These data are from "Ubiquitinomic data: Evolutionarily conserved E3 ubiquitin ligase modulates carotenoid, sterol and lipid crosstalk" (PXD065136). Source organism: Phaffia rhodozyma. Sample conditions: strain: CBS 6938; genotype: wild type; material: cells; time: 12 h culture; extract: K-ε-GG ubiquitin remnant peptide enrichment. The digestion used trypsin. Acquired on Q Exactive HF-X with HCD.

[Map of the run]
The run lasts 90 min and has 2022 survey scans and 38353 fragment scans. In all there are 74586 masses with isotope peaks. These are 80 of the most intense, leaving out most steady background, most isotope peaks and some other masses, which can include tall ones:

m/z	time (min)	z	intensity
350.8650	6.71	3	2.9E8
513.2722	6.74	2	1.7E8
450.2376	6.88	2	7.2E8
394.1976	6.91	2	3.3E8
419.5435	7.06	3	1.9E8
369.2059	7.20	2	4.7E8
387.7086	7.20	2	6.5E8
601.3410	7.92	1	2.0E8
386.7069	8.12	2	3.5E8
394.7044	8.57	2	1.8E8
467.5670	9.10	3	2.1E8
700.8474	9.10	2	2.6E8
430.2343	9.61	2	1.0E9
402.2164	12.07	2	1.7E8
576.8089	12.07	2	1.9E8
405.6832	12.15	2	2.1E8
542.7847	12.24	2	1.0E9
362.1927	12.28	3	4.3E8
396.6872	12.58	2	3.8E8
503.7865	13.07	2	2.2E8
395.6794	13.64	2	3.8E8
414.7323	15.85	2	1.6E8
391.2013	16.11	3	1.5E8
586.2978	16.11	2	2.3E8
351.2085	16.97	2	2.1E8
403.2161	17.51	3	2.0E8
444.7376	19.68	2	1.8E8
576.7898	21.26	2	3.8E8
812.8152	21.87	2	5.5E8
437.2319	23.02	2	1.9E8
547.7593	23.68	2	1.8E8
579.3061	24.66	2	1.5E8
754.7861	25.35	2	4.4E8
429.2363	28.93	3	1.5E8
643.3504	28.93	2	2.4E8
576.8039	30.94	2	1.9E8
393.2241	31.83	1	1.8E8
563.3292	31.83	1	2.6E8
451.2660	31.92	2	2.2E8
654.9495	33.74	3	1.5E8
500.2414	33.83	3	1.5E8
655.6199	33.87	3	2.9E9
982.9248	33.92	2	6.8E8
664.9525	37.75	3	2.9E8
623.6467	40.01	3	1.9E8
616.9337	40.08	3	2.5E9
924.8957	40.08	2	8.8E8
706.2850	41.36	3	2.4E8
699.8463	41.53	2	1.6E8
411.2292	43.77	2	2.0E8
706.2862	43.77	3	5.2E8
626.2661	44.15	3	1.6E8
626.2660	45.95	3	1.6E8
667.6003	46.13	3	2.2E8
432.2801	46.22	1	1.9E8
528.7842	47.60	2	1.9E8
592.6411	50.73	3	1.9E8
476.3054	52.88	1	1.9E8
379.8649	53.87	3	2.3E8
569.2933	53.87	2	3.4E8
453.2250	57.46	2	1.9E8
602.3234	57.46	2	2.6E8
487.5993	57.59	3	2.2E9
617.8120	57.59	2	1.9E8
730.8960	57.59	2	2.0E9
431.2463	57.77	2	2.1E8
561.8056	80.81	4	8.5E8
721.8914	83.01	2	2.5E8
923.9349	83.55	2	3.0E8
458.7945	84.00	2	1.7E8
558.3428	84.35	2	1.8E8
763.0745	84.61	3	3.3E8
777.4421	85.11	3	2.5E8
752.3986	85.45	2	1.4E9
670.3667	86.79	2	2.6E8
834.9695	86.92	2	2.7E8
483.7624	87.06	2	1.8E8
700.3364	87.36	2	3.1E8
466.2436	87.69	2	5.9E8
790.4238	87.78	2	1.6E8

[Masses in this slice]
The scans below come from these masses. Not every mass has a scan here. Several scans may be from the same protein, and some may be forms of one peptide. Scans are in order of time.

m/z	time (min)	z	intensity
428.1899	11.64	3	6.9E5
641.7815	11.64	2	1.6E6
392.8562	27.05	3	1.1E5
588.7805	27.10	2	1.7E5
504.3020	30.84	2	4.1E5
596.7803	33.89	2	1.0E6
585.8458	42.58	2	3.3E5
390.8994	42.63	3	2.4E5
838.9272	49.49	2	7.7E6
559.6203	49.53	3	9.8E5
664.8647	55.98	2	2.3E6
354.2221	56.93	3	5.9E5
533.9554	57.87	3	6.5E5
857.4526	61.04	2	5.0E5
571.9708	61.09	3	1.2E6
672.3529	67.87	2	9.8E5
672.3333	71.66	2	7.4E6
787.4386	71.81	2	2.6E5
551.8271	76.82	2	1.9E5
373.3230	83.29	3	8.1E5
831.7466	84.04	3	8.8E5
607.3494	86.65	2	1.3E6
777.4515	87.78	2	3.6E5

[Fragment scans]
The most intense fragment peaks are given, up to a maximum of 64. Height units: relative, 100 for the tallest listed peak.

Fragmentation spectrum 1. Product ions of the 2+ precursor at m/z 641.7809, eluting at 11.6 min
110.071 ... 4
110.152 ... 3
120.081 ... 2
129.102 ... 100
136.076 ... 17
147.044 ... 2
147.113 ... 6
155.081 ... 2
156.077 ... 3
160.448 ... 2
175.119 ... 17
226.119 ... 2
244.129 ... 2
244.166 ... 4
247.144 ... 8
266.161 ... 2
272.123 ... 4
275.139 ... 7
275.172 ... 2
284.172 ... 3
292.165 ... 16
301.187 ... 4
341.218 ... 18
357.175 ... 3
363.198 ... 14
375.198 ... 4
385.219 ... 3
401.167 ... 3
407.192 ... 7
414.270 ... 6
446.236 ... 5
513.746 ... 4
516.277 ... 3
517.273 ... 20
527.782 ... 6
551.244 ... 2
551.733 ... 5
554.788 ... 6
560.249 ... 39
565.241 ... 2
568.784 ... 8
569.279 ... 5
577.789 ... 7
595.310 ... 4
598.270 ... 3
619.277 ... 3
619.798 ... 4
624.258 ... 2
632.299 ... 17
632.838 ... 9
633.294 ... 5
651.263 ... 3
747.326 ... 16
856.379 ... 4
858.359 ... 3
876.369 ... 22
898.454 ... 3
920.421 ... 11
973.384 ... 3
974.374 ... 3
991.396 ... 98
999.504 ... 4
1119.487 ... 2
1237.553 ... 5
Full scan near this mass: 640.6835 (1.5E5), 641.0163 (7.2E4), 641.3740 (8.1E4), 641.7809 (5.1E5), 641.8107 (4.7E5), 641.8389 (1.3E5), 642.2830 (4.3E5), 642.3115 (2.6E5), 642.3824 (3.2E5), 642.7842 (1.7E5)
Potential peptides:
  YKDEDDAAAER | 0.99
Protein: Transcriptional coregulator SSA1 (A0A0F7SQV1, Phaffia rhodozyma)
Ions assigned: 175.12 y1; 375.20 y3; 446.24 y4; 517.27 y5; 632.30 y6; 747.33 y7; 876.37 y8; 991.40 y9; 1119.49 y10; 560.25 y10++; 292.17 b2; 407.19 b3; 651.26 b5; 858.36 y8-H2O; 973.38 y9-H2O; 974.37 y9-NH3; 551.24 y10-H2O++; 551.73 y10-NH3++; 275.14 b2-NH3; 244.13 KD internal; 272.12 AAE internal; 136.08 immonium Y

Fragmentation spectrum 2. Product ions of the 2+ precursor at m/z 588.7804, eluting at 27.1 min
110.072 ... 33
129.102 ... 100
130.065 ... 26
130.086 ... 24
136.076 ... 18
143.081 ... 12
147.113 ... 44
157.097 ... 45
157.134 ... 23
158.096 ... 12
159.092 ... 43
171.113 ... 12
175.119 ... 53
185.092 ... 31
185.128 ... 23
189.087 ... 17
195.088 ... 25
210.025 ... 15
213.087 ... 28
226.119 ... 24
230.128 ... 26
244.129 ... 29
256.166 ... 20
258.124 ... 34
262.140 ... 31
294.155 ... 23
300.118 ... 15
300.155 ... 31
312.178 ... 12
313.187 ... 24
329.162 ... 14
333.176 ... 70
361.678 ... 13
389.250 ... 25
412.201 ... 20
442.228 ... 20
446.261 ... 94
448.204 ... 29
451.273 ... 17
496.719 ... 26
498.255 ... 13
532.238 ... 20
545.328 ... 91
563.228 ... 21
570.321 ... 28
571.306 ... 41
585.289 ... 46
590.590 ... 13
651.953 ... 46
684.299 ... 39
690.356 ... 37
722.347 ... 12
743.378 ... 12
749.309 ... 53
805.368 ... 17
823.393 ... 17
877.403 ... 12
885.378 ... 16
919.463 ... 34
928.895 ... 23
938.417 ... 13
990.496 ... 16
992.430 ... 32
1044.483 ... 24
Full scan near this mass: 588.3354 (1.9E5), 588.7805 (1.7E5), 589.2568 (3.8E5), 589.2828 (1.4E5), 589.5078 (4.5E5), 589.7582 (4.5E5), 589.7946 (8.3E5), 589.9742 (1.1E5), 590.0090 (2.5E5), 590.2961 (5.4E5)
Potential peptides:
  LADKWDGEDK | 0.99
Protein: Transcriptional coregulator SSA1 (A0A0F7SQV1, Phaffia rhodozyma)
Ions assigned: 147.11 y1; 262.14 y2; 448.20 y4; 563.23 y5; 749.31 y6; 877.40 y7; 992.43 y8; 496.72 y8++; 532.24 y9++; 185.13 b2; 300.16 b3; 129.10 y1-H2O; 130.09 y1-NH3; 244.13 y2-H2O; 157.13 a2; 159.09 immonium W
Probable co-eluting peptide: SPDTPSC[Carbamidomethyl]GGKPTC[Carbamidomethyl]ADTHSWHR (4+), giving 175.12 y1; 185.09 b2; 300.12 b3; 312.18 y2; 498.26 y3; 585.29 y4; 722.35 y5; 823.39 y6; 938.42 y7

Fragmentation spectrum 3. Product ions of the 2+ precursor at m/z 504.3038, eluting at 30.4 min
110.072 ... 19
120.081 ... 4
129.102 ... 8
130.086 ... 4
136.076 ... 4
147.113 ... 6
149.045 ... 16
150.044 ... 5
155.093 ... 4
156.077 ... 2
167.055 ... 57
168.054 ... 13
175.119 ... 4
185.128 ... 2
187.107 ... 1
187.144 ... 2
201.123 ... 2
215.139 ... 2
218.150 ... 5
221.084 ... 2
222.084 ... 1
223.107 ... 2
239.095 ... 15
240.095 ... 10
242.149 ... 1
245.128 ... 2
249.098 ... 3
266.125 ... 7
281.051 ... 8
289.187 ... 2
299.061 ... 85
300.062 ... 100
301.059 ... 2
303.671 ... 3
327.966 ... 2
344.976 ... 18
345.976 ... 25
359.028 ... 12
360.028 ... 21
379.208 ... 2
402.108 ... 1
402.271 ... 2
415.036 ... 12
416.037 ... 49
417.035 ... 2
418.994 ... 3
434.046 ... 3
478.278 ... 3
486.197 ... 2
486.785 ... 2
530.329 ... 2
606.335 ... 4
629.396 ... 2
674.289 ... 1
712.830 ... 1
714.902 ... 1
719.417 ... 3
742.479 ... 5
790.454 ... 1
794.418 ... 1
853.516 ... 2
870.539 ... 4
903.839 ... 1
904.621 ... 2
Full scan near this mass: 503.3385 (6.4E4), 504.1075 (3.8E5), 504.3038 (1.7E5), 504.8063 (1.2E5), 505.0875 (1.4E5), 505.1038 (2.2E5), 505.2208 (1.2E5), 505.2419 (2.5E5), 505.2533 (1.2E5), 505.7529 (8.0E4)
Potential peptides:
  HQLVQLAAK | 0.90
Protein: Sec63-domain-containing protein (A0A0F7SMR1, Phaffia rhodozyma)
Ions assigned: 147.11 y1; 218.15 y2; 289.19 y3; 402.27 y4; 530.33 y5; 629.40 y6; 742.48 y7; 870.54 y8; 266.13 b2; 379.21 b3; 478.28 b4; 606.34 b5; 303.67 b5++; 719.42 b6; 790.45 b7; 129.10 y1-H2O; 130.09 y1-NH3; 201.12 y2-NH3; 853.52 y8-NH3; 249.10 b2-NH3; 110.07 immonium H

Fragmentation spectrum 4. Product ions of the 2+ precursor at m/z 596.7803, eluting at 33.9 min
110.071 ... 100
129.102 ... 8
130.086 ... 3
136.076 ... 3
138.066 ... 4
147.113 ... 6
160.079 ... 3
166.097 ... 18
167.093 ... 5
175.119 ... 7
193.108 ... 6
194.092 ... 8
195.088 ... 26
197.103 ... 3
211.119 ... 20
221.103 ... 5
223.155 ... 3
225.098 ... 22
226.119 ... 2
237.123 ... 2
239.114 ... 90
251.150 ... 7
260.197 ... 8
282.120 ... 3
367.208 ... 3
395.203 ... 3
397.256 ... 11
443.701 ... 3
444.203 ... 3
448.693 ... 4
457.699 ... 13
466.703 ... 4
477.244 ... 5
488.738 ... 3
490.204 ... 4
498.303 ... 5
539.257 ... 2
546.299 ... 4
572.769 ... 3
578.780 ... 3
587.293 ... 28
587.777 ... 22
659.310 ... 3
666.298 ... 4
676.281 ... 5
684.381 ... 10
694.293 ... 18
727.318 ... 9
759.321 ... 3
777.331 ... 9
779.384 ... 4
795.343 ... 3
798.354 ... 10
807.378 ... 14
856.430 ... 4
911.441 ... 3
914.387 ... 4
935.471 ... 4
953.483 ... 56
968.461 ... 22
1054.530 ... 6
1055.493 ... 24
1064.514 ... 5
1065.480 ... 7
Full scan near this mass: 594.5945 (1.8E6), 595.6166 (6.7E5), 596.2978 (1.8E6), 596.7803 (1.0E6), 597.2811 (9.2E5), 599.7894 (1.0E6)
Potential peptides:
  HSGLAGMSYGGR | 0.99
Protein: Sec63-domain-containing protein (A0A0F7SMR1, Phaffia rhodozyma)
Ions assigned: 175.12 y1; 539.26 y5; 727.32 y7; 798.35 y8; 911.44 y9; 968.46 y10; 1055.49 y11; 225.10 b2; 282.12 b3; 395.20 b4; 443.70 b9-H2O++; 197.10 a2; 367.21 a4; 587.78 prec-H2O++; 110.07 immonium H; 136.08 immonium Y

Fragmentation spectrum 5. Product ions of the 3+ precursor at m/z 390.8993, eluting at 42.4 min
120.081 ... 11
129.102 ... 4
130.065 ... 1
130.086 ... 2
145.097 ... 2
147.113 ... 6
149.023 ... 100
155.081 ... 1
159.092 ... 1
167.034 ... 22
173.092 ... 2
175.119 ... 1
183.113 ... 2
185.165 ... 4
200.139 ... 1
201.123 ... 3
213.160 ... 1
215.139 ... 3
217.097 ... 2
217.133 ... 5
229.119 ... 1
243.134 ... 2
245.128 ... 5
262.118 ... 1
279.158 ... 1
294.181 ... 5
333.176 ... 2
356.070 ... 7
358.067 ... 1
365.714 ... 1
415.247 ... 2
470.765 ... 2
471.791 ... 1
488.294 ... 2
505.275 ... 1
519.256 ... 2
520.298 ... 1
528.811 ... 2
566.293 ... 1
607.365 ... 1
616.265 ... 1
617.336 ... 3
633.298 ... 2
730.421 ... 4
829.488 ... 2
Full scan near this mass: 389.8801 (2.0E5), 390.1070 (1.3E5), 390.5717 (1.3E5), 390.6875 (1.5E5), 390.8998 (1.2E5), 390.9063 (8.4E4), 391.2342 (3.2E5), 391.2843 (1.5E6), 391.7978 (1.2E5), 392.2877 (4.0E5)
Potential peptides:
  VLEVLEANKR | 0.90
Protein: 60 kDa chaperonin (A0A0F7SNM6, Phaffia rhodozyma)
Ions assigned: 175.12 y1; 488.29 y4; 617.34 y5; 730.42 y6; 365.71 y6++; 829.49 y7; 415.25 y7++; 213.16 b2; 470.77 y8-H2O++; 185.17 a2

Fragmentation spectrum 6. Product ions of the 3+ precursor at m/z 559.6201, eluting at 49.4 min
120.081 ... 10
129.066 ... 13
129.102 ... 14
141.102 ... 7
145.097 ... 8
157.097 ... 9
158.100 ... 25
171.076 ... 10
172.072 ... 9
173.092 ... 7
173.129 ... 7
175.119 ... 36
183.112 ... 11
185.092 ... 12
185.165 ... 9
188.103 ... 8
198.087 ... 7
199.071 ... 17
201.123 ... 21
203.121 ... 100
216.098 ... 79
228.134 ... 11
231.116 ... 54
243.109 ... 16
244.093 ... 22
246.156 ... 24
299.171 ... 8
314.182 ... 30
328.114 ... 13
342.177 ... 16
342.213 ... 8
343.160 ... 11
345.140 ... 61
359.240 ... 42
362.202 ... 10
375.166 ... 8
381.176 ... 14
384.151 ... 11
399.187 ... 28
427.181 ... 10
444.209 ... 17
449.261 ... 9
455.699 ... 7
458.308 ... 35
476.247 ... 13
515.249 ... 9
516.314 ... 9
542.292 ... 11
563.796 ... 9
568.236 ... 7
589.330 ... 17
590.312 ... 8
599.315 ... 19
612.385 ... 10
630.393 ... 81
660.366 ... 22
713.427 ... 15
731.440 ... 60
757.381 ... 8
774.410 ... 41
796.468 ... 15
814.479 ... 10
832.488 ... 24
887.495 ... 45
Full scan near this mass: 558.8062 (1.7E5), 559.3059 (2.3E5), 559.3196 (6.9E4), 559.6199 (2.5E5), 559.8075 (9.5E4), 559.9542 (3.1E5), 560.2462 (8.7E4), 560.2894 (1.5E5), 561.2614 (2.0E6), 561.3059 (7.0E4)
Potential peptides:
  TNEVAGDGTTTATVLAR | 0.99
Protein: 60 kDa chaperonin (A0A0F7SNM6, Phaffia rhodozyma)
Ions assigned: 175.12 y1; 246.16 y2; 359.24 y3; 458.31 y4; 630.39 y6; 731.44 y7; 832.49 y8; 216.10 b2; 345.14 b3; 444.21 b4; 515.25 b5; 342.21 y3-NH3; 612.39 y6-H2O; 713.43 y7-H2O; 814.48 y8-H2O; 198.09 b2-H2O; 199.07 b2-NH3; 328.11 b3-NH3; 427.18 b4-NH3; 188.10 a2; 129.07 AG internal; 145.10 TA-CO internal; 173.09 TA internal; 173.13 TV-CO internal; 183.11 TV-H2O internal; 201.12 TV internal; 228.13 VAG internal; 244.09 NE internal; 343.16 NEV internal

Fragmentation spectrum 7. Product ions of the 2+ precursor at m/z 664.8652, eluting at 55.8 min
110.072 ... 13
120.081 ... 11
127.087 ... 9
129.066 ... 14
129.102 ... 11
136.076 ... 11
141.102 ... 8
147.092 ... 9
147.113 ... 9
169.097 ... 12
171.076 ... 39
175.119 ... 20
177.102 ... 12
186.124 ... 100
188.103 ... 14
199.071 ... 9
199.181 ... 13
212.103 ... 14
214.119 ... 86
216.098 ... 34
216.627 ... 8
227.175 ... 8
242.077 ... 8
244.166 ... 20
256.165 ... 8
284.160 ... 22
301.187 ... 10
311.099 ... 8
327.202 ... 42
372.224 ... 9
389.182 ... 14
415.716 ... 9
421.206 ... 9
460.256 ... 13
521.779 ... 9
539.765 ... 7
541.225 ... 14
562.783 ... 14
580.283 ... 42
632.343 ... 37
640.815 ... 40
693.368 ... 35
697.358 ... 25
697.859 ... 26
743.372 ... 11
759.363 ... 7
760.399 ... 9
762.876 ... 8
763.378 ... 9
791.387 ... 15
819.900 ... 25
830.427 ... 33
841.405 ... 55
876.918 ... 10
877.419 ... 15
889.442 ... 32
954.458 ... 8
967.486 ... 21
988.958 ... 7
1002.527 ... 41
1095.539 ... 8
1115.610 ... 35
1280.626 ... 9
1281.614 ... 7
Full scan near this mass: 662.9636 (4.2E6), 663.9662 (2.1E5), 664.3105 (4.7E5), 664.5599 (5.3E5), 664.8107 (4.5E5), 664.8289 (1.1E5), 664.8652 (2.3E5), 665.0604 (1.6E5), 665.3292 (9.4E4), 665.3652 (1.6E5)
Potential peptides:
  NVIIEQPYGAPK | 0.98
Protein: 60 kDa chaperonin (A0A0F7SNM6, Phaffia rhodozyma)
Ions assigned: 147.11 y1; 244.17 y2; 372.22 y4; 632.34 y6; 760.40 y7; 889.44 y8; 1002.53 y9; 1115.61 y10; 214.12 b2; 327.20 b3; 129.10 y1-H2O; 743.37 y7-NH3; 186.12 a2; 389.18 QPY internal; 136.08 immonium Y

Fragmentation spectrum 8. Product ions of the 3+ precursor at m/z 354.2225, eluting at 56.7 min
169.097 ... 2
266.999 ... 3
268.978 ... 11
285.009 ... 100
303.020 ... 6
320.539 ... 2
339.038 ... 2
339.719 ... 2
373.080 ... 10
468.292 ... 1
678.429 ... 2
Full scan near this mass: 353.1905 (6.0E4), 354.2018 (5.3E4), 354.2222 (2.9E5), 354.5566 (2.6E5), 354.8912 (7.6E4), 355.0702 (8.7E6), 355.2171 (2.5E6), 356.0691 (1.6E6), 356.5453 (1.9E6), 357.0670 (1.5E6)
Potential peptides:
  TPALPLAHIK | 0.60
Protein: Sec63-domain-containing protein (A0A0F7SMR1, Phaffia rhodozyma), if the peptide is right
Ions assigned: 468.29 y4; 678.43 y6; 339.72 y6++; 320.54 y9+++

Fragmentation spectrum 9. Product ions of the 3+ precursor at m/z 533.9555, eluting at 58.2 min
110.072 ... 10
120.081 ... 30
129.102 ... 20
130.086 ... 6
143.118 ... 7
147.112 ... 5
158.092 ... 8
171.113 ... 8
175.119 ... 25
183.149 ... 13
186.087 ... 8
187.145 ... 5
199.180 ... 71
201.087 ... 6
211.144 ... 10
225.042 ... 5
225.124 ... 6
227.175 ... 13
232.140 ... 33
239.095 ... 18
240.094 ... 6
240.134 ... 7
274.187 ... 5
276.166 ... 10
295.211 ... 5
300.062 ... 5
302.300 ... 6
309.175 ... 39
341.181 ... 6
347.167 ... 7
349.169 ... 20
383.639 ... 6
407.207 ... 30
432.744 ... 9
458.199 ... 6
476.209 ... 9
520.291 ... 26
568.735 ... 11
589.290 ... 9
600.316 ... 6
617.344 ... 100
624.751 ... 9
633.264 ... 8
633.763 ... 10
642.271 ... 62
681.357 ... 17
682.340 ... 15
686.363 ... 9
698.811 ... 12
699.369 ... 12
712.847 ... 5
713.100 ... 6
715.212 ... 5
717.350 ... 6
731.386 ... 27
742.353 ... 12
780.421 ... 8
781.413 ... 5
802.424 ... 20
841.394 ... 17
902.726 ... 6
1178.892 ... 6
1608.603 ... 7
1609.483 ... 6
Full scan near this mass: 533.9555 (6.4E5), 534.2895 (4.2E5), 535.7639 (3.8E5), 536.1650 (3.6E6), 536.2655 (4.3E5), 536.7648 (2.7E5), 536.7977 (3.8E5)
Potential peptides:
  QKELEAVANPIMTR | 0.99
Protein: Transcriptional coregulator SSA1 (A0A0F7SQV1, Phaffia rhodozyma)
Ions assigned: 175.12 y1; 276.17 y2; 407.21 y3; 520.29 y4; 617.34 y5; 309.18 y5++; 731.39 y6; 802.42 y7; 699.37 b6; 158.09 y1-NH3; 600.32 y5-NH3; 240.13 b2-NH3; 120.08 b2-H2O++; 681.36 b6-H2O; 682.34 b6-NH3; 341.18 b6-H2O++; 780.42 b7-H2O; 781.41 b7-NH3; 143.12 AV-CO internal; 171.11 AV internal; 183.15 PI-CO internal; 186.09 AN internal; 201.09 EA internal; 211.14 PI internal

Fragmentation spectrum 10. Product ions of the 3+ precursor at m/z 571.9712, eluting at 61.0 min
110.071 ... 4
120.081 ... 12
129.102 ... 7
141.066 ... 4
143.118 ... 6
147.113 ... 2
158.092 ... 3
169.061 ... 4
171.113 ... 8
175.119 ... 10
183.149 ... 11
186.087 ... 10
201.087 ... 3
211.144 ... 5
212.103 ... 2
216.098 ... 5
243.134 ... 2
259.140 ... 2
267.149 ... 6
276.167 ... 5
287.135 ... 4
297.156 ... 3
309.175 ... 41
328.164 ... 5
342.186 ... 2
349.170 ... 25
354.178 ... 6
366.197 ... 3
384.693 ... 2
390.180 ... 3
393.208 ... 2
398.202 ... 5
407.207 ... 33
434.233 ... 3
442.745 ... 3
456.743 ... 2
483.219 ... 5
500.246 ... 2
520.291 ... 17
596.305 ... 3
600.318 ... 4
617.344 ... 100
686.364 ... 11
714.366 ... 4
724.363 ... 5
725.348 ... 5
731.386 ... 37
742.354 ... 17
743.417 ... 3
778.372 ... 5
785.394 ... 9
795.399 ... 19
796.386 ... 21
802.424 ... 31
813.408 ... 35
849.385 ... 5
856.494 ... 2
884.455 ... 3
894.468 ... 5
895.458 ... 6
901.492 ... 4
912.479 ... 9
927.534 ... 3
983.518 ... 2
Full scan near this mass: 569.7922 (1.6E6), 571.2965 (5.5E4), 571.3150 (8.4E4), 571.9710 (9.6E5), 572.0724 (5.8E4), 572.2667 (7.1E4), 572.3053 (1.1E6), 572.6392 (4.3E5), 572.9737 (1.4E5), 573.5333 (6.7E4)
Relative to scan 9, this peptide measures about 114.05 Da heavier. The peaks in common include that scan's y1, y2, y3, y4, y5, y5++, y6 and y7. Shifted by that mass: scan 9's b6 to 813.41.
Potential peptides:
  QK[GG]ELEAVANPIMTR | 0.99
Protein: Transcriptional coregulator SSA1 (A0A0F7SQV1, Phaffia rhodozyma)
Ions assigned: 175.12 y1; 276.17 y2; 407.21 y3; 520.29 y4; 617.34 y5; 309.18 y5++; 731.39 y6; 366.20 y6++; 802.42 y7; 901.49 y8; 500.25 b3; 813.41 b6; 912.48 b7; 456.74 b7++; 983.52 b8; 158.09 y1-NH3; 259.14 y2-NH3; 390.18 y3-NH3; 600.32 y5-NH3; 714.37 y6-NH3; 785.39 y7-NH3; 354.18 b2-NH3; 483.22 b3-NH3; 596.31 b4-NH3; 724.36 b5-H2O; 725.35 b5-NH3; 795.40 b6-H2O; 796.39 b6-NH3; 398.20 b6-H2O++; 894.47 b7-H2O; 895.46 b7-NH3; 143.12 AV-CO internal; 171.11 AV internal; 183.15 PI-CO internal; 186.09 AN internal; 201.09 EA internal; 211.14 PI internal; 212.10 NP internal; 243.13 EL internal; 342.19 PIM internal

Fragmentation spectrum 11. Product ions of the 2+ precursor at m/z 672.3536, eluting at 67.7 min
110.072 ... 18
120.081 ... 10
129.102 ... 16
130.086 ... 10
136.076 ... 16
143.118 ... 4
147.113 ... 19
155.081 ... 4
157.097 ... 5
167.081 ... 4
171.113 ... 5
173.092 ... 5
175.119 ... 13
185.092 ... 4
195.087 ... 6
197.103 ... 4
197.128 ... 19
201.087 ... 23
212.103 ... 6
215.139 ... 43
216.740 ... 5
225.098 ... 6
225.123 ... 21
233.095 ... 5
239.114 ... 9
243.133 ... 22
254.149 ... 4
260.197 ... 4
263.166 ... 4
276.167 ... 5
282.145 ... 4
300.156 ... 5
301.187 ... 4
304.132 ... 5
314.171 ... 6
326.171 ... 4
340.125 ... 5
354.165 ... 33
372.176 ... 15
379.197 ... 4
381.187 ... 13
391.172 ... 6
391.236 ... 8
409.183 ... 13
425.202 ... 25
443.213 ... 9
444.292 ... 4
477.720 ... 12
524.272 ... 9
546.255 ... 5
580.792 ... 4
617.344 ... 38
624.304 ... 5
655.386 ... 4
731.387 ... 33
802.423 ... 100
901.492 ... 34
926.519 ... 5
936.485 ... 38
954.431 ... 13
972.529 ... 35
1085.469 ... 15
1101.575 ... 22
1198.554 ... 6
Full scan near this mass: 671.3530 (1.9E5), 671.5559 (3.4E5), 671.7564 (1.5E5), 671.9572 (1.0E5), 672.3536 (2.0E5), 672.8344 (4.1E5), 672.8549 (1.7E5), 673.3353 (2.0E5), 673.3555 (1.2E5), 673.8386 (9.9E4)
Relative to scan 9, this peptide measures about 256.15 Da lighter. The peaks in common include scan 9's y1, y2, y5, y6 and y7. Shifted by that mass: scan 9's b6 to 443.21 (b4 here).
Potential peptides:
  ELEAVANPIMTR | 0.99
Protein: Transcriptional coregulator SSA1 (A0A0F7SQV1, Phaffia rhodozyma)
Ions assigned: 175.12 y1; 276.17 y2; 617.34 y5; 731.39 y6; 802.42 y7; 901.49 y8; 972.53 y9; 1101.58 y10; 243.13 b2; 372.18 b3; 443.21 b4; 225.12 b2-H2O; 354.17 b3-H2O; 425.20 b4-H2O; 524.27 b5-H2O; 215.14 a2; 143.12 AV-CO internal; 171.11 AV internal; 173.09 EA-CO internal; 201.09 EA internal; 212.10 NP internal; 233.10 MT internal; 282.15 EAV-H2O internal; 300.16 EAV internal; 314.17 LEA internal

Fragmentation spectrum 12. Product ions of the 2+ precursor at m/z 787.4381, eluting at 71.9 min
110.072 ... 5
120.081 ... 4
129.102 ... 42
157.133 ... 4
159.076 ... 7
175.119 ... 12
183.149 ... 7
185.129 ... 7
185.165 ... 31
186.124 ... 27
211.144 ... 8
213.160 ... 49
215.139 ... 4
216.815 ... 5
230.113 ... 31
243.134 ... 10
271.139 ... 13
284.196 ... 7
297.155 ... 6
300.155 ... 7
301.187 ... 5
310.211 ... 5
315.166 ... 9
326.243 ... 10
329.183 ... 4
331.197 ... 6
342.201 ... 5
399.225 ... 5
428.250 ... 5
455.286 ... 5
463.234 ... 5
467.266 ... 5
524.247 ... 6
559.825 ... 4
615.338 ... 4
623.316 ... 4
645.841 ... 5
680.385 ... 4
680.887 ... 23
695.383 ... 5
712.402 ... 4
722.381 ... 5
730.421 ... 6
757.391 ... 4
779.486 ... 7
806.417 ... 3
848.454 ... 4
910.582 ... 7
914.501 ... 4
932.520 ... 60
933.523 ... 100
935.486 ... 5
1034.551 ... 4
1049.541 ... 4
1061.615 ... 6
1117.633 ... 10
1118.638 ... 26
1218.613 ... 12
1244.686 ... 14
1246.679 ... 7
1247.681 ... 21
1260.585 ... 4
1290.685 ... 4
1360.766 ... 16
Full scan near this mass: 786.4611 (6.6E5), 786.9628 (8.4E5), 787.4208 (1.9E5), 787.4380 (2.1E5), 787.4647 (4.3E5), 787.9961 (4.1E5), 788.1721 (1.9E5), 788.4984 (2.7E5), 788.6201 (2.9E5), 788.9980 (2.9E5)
Potential peptides:
  AIVLQDKFENLGAR | 0.90
Protein: 60 kDa chaperonin (A0A0F7SNM6, Phaffia rhodozyma)
Ions assigned: 175.12 y1; 806.42 y7; 1049.54 y9; 1290.69 y11; 645.84 y11++; 695.38 y12++; 185.13 b2; 284.20 b3; 157.13 a2; 120.08 immonium F

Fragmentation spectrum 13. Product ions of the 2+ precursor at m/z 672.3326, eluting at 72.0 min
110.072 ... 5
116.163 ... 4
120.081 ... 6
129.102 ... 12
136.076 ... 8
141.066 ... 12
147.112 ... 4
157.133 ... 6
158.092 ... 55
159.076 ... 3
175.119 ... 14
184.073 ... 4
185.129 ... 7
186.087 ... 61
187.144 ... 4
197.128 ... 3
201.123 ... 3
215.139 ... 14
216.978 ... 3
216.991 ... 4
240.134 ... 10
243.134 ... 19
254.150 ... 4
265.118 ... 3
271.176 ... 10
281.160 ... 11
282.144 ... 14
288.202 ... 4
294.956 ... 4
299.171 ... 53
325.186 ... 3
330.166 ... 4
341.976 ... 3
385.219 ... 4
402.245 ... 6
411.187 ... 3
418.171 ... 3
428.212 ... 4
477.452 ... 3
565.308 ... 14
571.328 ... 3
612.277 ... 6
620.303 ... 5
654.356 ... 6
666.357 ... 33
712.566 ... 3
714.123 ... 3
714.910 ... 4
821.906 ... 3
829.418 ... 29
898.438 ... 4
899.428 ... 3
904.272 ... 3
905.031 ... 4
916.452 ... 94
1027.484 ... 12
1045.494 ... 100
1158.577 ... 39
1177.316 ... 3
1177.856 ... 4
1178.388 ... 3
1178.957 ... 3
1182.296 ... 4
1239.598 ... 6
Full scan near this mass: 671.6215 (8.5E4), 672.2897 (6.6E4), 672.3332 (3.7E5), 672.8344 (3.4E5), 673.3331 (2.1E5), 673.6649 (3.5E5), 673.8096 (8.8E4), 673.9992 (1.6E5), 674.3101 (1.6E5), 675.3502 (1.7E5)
Potential peptides:
  NALESYTYNLR | 0.99
Protein: Transcriptional coregulator SSA1 (A0A0F7SQV1, Phaffia rhodozyma)
Ions assigned: 175.12 y1; 288.20 y2; 402.25 y3; 565.31 y4; 666.36 y5; 829.42 y6; 916.45 y7; 1045.49 y8; 1158.58 y9; 186.09 b2; 299.17 b3; 428.21 b4; 385.22 y3-NH3; 898.44 y7-H2O; 899.43 y7-NH3; 1027.48 y8-H2O; 281.16 b3-H2O; 282.14 b3-NH3; 411.19 b4-NH3; 158.09 a2; 271.18 a3; 157.13 AL-CO internal; 185.13 AL internal; 215.14 LE-CO internal; 243.13 LE internal; 265.12 YT internal; 330.17 LES internal; 136.08 immonium Y

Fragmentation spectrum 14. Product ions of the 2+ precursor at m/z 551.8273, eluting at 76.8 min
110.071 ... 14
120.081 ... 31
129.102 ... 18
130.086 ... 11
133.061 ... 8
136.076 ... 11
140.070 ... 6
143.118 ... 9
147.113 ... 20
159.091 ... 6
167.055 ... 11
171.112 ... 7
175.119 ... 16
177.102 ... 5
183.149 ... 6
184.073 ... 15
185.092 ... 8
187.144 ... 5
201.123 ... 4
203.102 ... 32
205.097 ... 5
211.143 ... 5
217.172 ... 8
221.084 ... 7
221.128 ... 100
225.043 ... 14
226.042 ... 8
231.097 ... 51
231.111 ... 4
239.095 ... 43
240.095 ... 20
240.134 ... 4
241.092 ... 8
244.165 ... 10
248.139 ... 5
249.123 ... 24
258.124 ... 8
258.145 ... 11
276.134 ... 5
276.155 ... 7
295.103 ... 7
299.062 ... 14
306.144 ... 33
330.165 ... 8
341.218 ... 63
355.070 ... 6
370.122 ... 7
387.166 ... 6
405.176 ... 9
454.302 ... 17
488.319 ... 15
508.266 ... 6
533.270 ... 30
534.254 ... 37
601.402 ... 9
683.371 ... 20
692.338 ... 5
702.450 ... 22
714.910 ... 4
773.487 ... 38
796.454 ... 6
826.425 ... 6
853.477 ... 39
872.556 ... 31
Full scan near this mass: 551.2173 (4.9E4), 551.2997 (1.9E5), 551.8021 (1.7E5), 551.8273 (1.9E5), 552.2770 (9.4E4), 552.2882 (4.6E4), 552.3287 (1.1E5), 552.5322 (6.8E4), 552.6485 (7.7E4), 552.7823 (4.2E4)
Potential peptides:
  TEVATLSILR | 0.99
Protein: Sec63-domain-containing protein (A0A0F7SMR1, Phaffia rhodozyma)
Ions assigned: 175.12 y1; 488.32 y4; 601.40 y5; 702.45 y6; 773.49 y7; 872.56 y8; 231.10 b2; 330.17 b3; 203.10 a2

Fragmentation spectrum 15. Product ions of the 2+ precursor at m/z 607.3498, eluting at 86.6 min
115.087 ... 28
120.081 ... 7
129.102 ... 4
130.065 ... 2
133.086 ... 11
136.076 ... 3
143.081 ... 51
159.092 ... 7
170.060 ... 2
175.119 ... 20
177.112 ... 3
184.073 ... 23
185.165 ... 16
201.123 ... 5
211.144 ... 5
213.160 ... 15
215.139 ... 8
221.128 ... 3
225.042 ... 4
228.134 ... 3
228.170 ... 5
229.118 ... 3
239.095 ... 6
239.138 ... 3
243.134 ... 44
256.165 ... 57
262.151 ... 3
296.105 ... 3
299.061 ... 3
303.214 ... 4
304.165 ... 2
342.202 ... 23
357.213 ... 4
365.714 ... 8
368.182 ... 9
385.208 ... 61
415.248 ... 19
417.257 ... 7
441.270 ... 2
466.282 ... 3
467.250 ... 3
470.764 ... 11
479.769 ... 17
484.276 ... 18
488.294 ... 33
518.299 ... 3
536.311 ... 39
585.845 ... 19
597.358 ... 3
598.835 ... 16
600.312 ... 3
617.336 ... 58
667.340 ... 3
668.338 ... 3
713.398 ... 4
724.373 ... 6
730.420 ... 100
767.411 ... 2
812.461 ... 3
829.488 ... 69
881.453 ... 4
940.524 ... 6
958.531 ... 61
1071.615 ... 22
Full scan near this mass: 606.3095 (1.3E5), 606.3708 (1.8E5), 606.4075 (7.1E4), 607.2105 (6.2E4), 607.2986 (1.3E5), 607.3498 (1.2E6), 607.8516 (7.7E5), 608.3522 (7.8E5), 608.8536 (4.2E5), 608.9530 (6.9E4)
Compared with scan 5, the neutral mass is about 43.01 Da heavier. Shared peaks include scan 5's y1, y4, y5, y6, y6++, y7 and y7++. Moved by the same mass: scan 5's b2 to 256.17.
Potential peptides:
  [Carbamyl]-VLEVLEANKR | 0.80
Protein: 60 kDa chaperonin (A0A0F7SNM6, Phaffia rhodozyma), if the peptide is right
Ions assigned: 175.12 y1; 303.21 y2; 417.26 y3; 488.29 y4; 617.34 y5; 730.42 y6; 365.71 y6++; 829.49 y7; 415.25 y7++; 958.53 y8; 479.77 y8++; 1071.62 y9; 536.31 y9++; 143.08 b1; 256.17 b2; 385.21 b3; 484.28 b4; 597.36 b5; 600.31 y5-NH3; 713.40 y6-NH3; 812.46 y7-NH3; 940.52 y8-H2O; 470.76 y8-H2O++; 115.09 a1; 228.17 a2; 357.21 a3; 598.84 prec-NH3++; 185.17 VL-CO internal; 201.12 EV-CO internal; 213.16 VL internal; 215.14 LE-CO internal; 229.12 EV internal; 243.13 LE internal; 342.20 LEV internal

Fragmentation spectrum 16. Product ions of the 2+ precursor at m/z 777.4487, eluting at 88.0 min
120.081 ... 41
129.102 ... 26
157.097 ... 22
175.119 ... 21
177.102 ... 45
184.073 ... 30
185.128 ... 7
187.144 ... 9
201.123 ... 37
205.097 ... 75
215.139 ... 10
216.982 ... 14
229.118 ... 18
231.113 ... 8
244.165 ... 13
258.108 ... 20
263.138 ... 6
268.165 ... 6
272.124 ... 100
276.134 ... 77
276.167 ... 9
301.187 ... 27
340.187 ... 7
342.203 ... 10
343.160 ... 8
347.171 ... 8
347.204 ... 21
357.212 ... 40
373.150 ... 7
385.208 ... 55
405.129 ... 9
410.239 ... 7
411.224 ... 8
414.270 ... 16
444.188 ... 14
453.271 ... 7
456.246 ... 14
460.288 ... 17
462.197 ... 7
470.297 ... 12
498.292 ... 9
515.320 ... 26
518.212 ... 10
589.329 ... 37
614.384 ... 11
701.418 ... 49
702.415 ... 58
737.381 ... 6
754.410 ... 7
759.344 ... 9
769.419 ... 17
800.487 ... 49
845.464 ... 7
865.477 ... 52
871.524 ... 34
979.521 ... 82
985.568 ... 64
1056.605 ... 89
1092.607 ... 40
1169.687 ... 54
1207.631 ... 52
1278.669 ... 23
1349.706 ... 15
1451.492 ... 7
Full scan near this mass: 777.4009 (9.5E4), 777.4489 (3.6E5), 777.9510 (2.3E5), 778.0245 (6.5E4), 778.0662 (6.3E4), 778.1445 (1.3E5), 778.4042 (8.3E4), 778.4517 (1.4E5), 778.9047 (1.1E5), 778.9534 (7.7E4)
Potential peptides:
  GVDILANAVSVTLGPK | 0.99
Protein: 60 kDa chaperonin (A0A0F7SNM6, Phaffia rhodozyma)
Ions assigned: 244.17 y2; 301.19 y3; 414.27 y4; 515.32 y5; 614.38 y6; 701.42 y7; 800.49 y8; 871.52 y9; 985.57 y10; 1056.61 y11; 1169.69 y12; 157.10 b2; 272.12 b3; 385.21 b4; 498.29 b5; 754.41 b8; 737.38 b8-NH3; 129.10 a2; 357.21 a4; 470.30 a5; 268.17 LGP internal; 342.20 DIL internal
Probable co-eluting peptide: GFAADLNYIELATR (2+), giving 175.12 y1; 205.10 b2; 276.13 b3; 276.17 y2; 347.17 b4; 347.20 y3; 460.29 y4; 462.20 b5; 589.33 y5; 702.42 y6; 865.48 y7; 979.52 y8; 1092.61 y9; 1207.63 y10; 1278.67 y11; 1349.71 y12

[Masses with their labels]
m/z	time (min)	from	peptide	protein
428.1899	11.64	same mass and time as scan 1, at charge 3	YKDEDDAAAER	Transcriptional coregulator SSA1 (A0A0F7SQV1)
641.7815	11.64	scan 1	YKDEDDAAAER	Transcriptional coregulator SSA1 (A0A0F7SQV1)
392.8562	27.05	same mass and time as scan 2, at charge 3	LADKWDGEDK	Transcriptional coregulator SSA1 (A0A0F7SQV1)
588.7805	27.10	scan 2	LADKWDGEDK	Transcriptional coregulator SSA1 (A0A0F7SQV1)
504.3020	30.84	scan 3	HQLVQLAAK	Sec63-domain-containing protein (A0A0F7SMR1)
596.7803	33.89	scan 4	HSGLAGMSYGGR	Sec63-domain-containing protein (A0A0F7SMR1)
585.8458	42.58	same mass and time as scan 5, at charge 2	VLEVLEANKR	60 kDa chaperonin (A0A0F7SNM6)
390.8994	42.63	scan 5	VLEVLEANKR	60 kDa chaperonin (A0A0F7SNM6)
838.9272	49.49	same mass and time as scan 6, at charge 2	TNEVAGDGTTTATVLAR	60 kDa chaperonin (A0A0F7SNM6)
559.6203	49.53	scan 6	TNEVAGDGTTTATVLAR	60 kDa chaperonin (A0A0F7SNM6)
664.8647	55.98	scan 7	NVIIEQPYGAPK	60 kDa chaperonin (A0A0F7SNM6)
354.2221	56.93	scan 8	TPALPLAHIK (uncertain)	Sec63-domain-containing protein (A0A0F7SMR1), if the peptide is right
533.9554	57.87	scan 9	QKELEAVANPIMTR	Transcriptional coregulator SSA1 (A0A0F7SQV1)
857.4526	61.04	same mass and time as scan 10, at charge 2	QK[GG]ELEAVANPIMTR	Transcriptional coregulator SSA1 (A0A0F7SQV1)
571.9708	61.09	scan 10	QK[GG]ELEAVANPIMTR	Transcriptional coregulator SSA1 (A0A0F7SQV1)
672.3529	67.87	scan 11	ELEAVANPIMTR	Transcriptional coregulator SSA1 (A0A0F7SQV1)
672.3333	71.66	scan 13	NALESYTYNLR	Transcriptional coregulator SSA1 (A0A0F7SQV1)
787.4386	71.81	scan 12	AIVLQDKFENLGAR	60 kDa chaperonin (A0A0F7SNM6)
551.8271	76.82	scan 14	TEVATLSILR	Sec63-domain-containing protein (A0A0F7SMR1)
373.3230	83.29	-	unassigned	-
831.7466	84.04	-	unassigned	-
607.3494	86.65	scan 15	[Carbamyl]-VLEVLEANKR (uncertain)	60 kDa chaperonin (A0A0F7SNM6), if the peptide is right
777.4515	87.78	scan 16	GVDILANAVSVTLGPK	60 kDa chaperonin (A0A0F7SNM6)

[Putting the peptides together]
- Scans 1, 2, 9, 10, 11 and 13: 5 peptides of Transcriptional coregulator SSA1 (A0A0F7SQV1, Phaffia rhodozyma). These scans cover residues 525-535, 540-550, 558-567 and 596-609 of its 639 residues.
- Scans 3, 4 and 14: 3 peptides of Sec63-domain-containing protein (A0A0F7SMR1, Phaffia rhodozyma). These scans cover residues 235-246, 329-338 and 767-775 of its 1658 residues. Scan 8 may belong here too.
- Scans 5, 6, 7, 12 and 16: 5 peptides of 60 kDa chaperonin (A0A0F7SNM6, Phaffia rhodozyma). These scans cover residues 42-57, 60-71, 82-95, 104-120 and 150-159 of its 577 residues. Scan 15 may belong here too.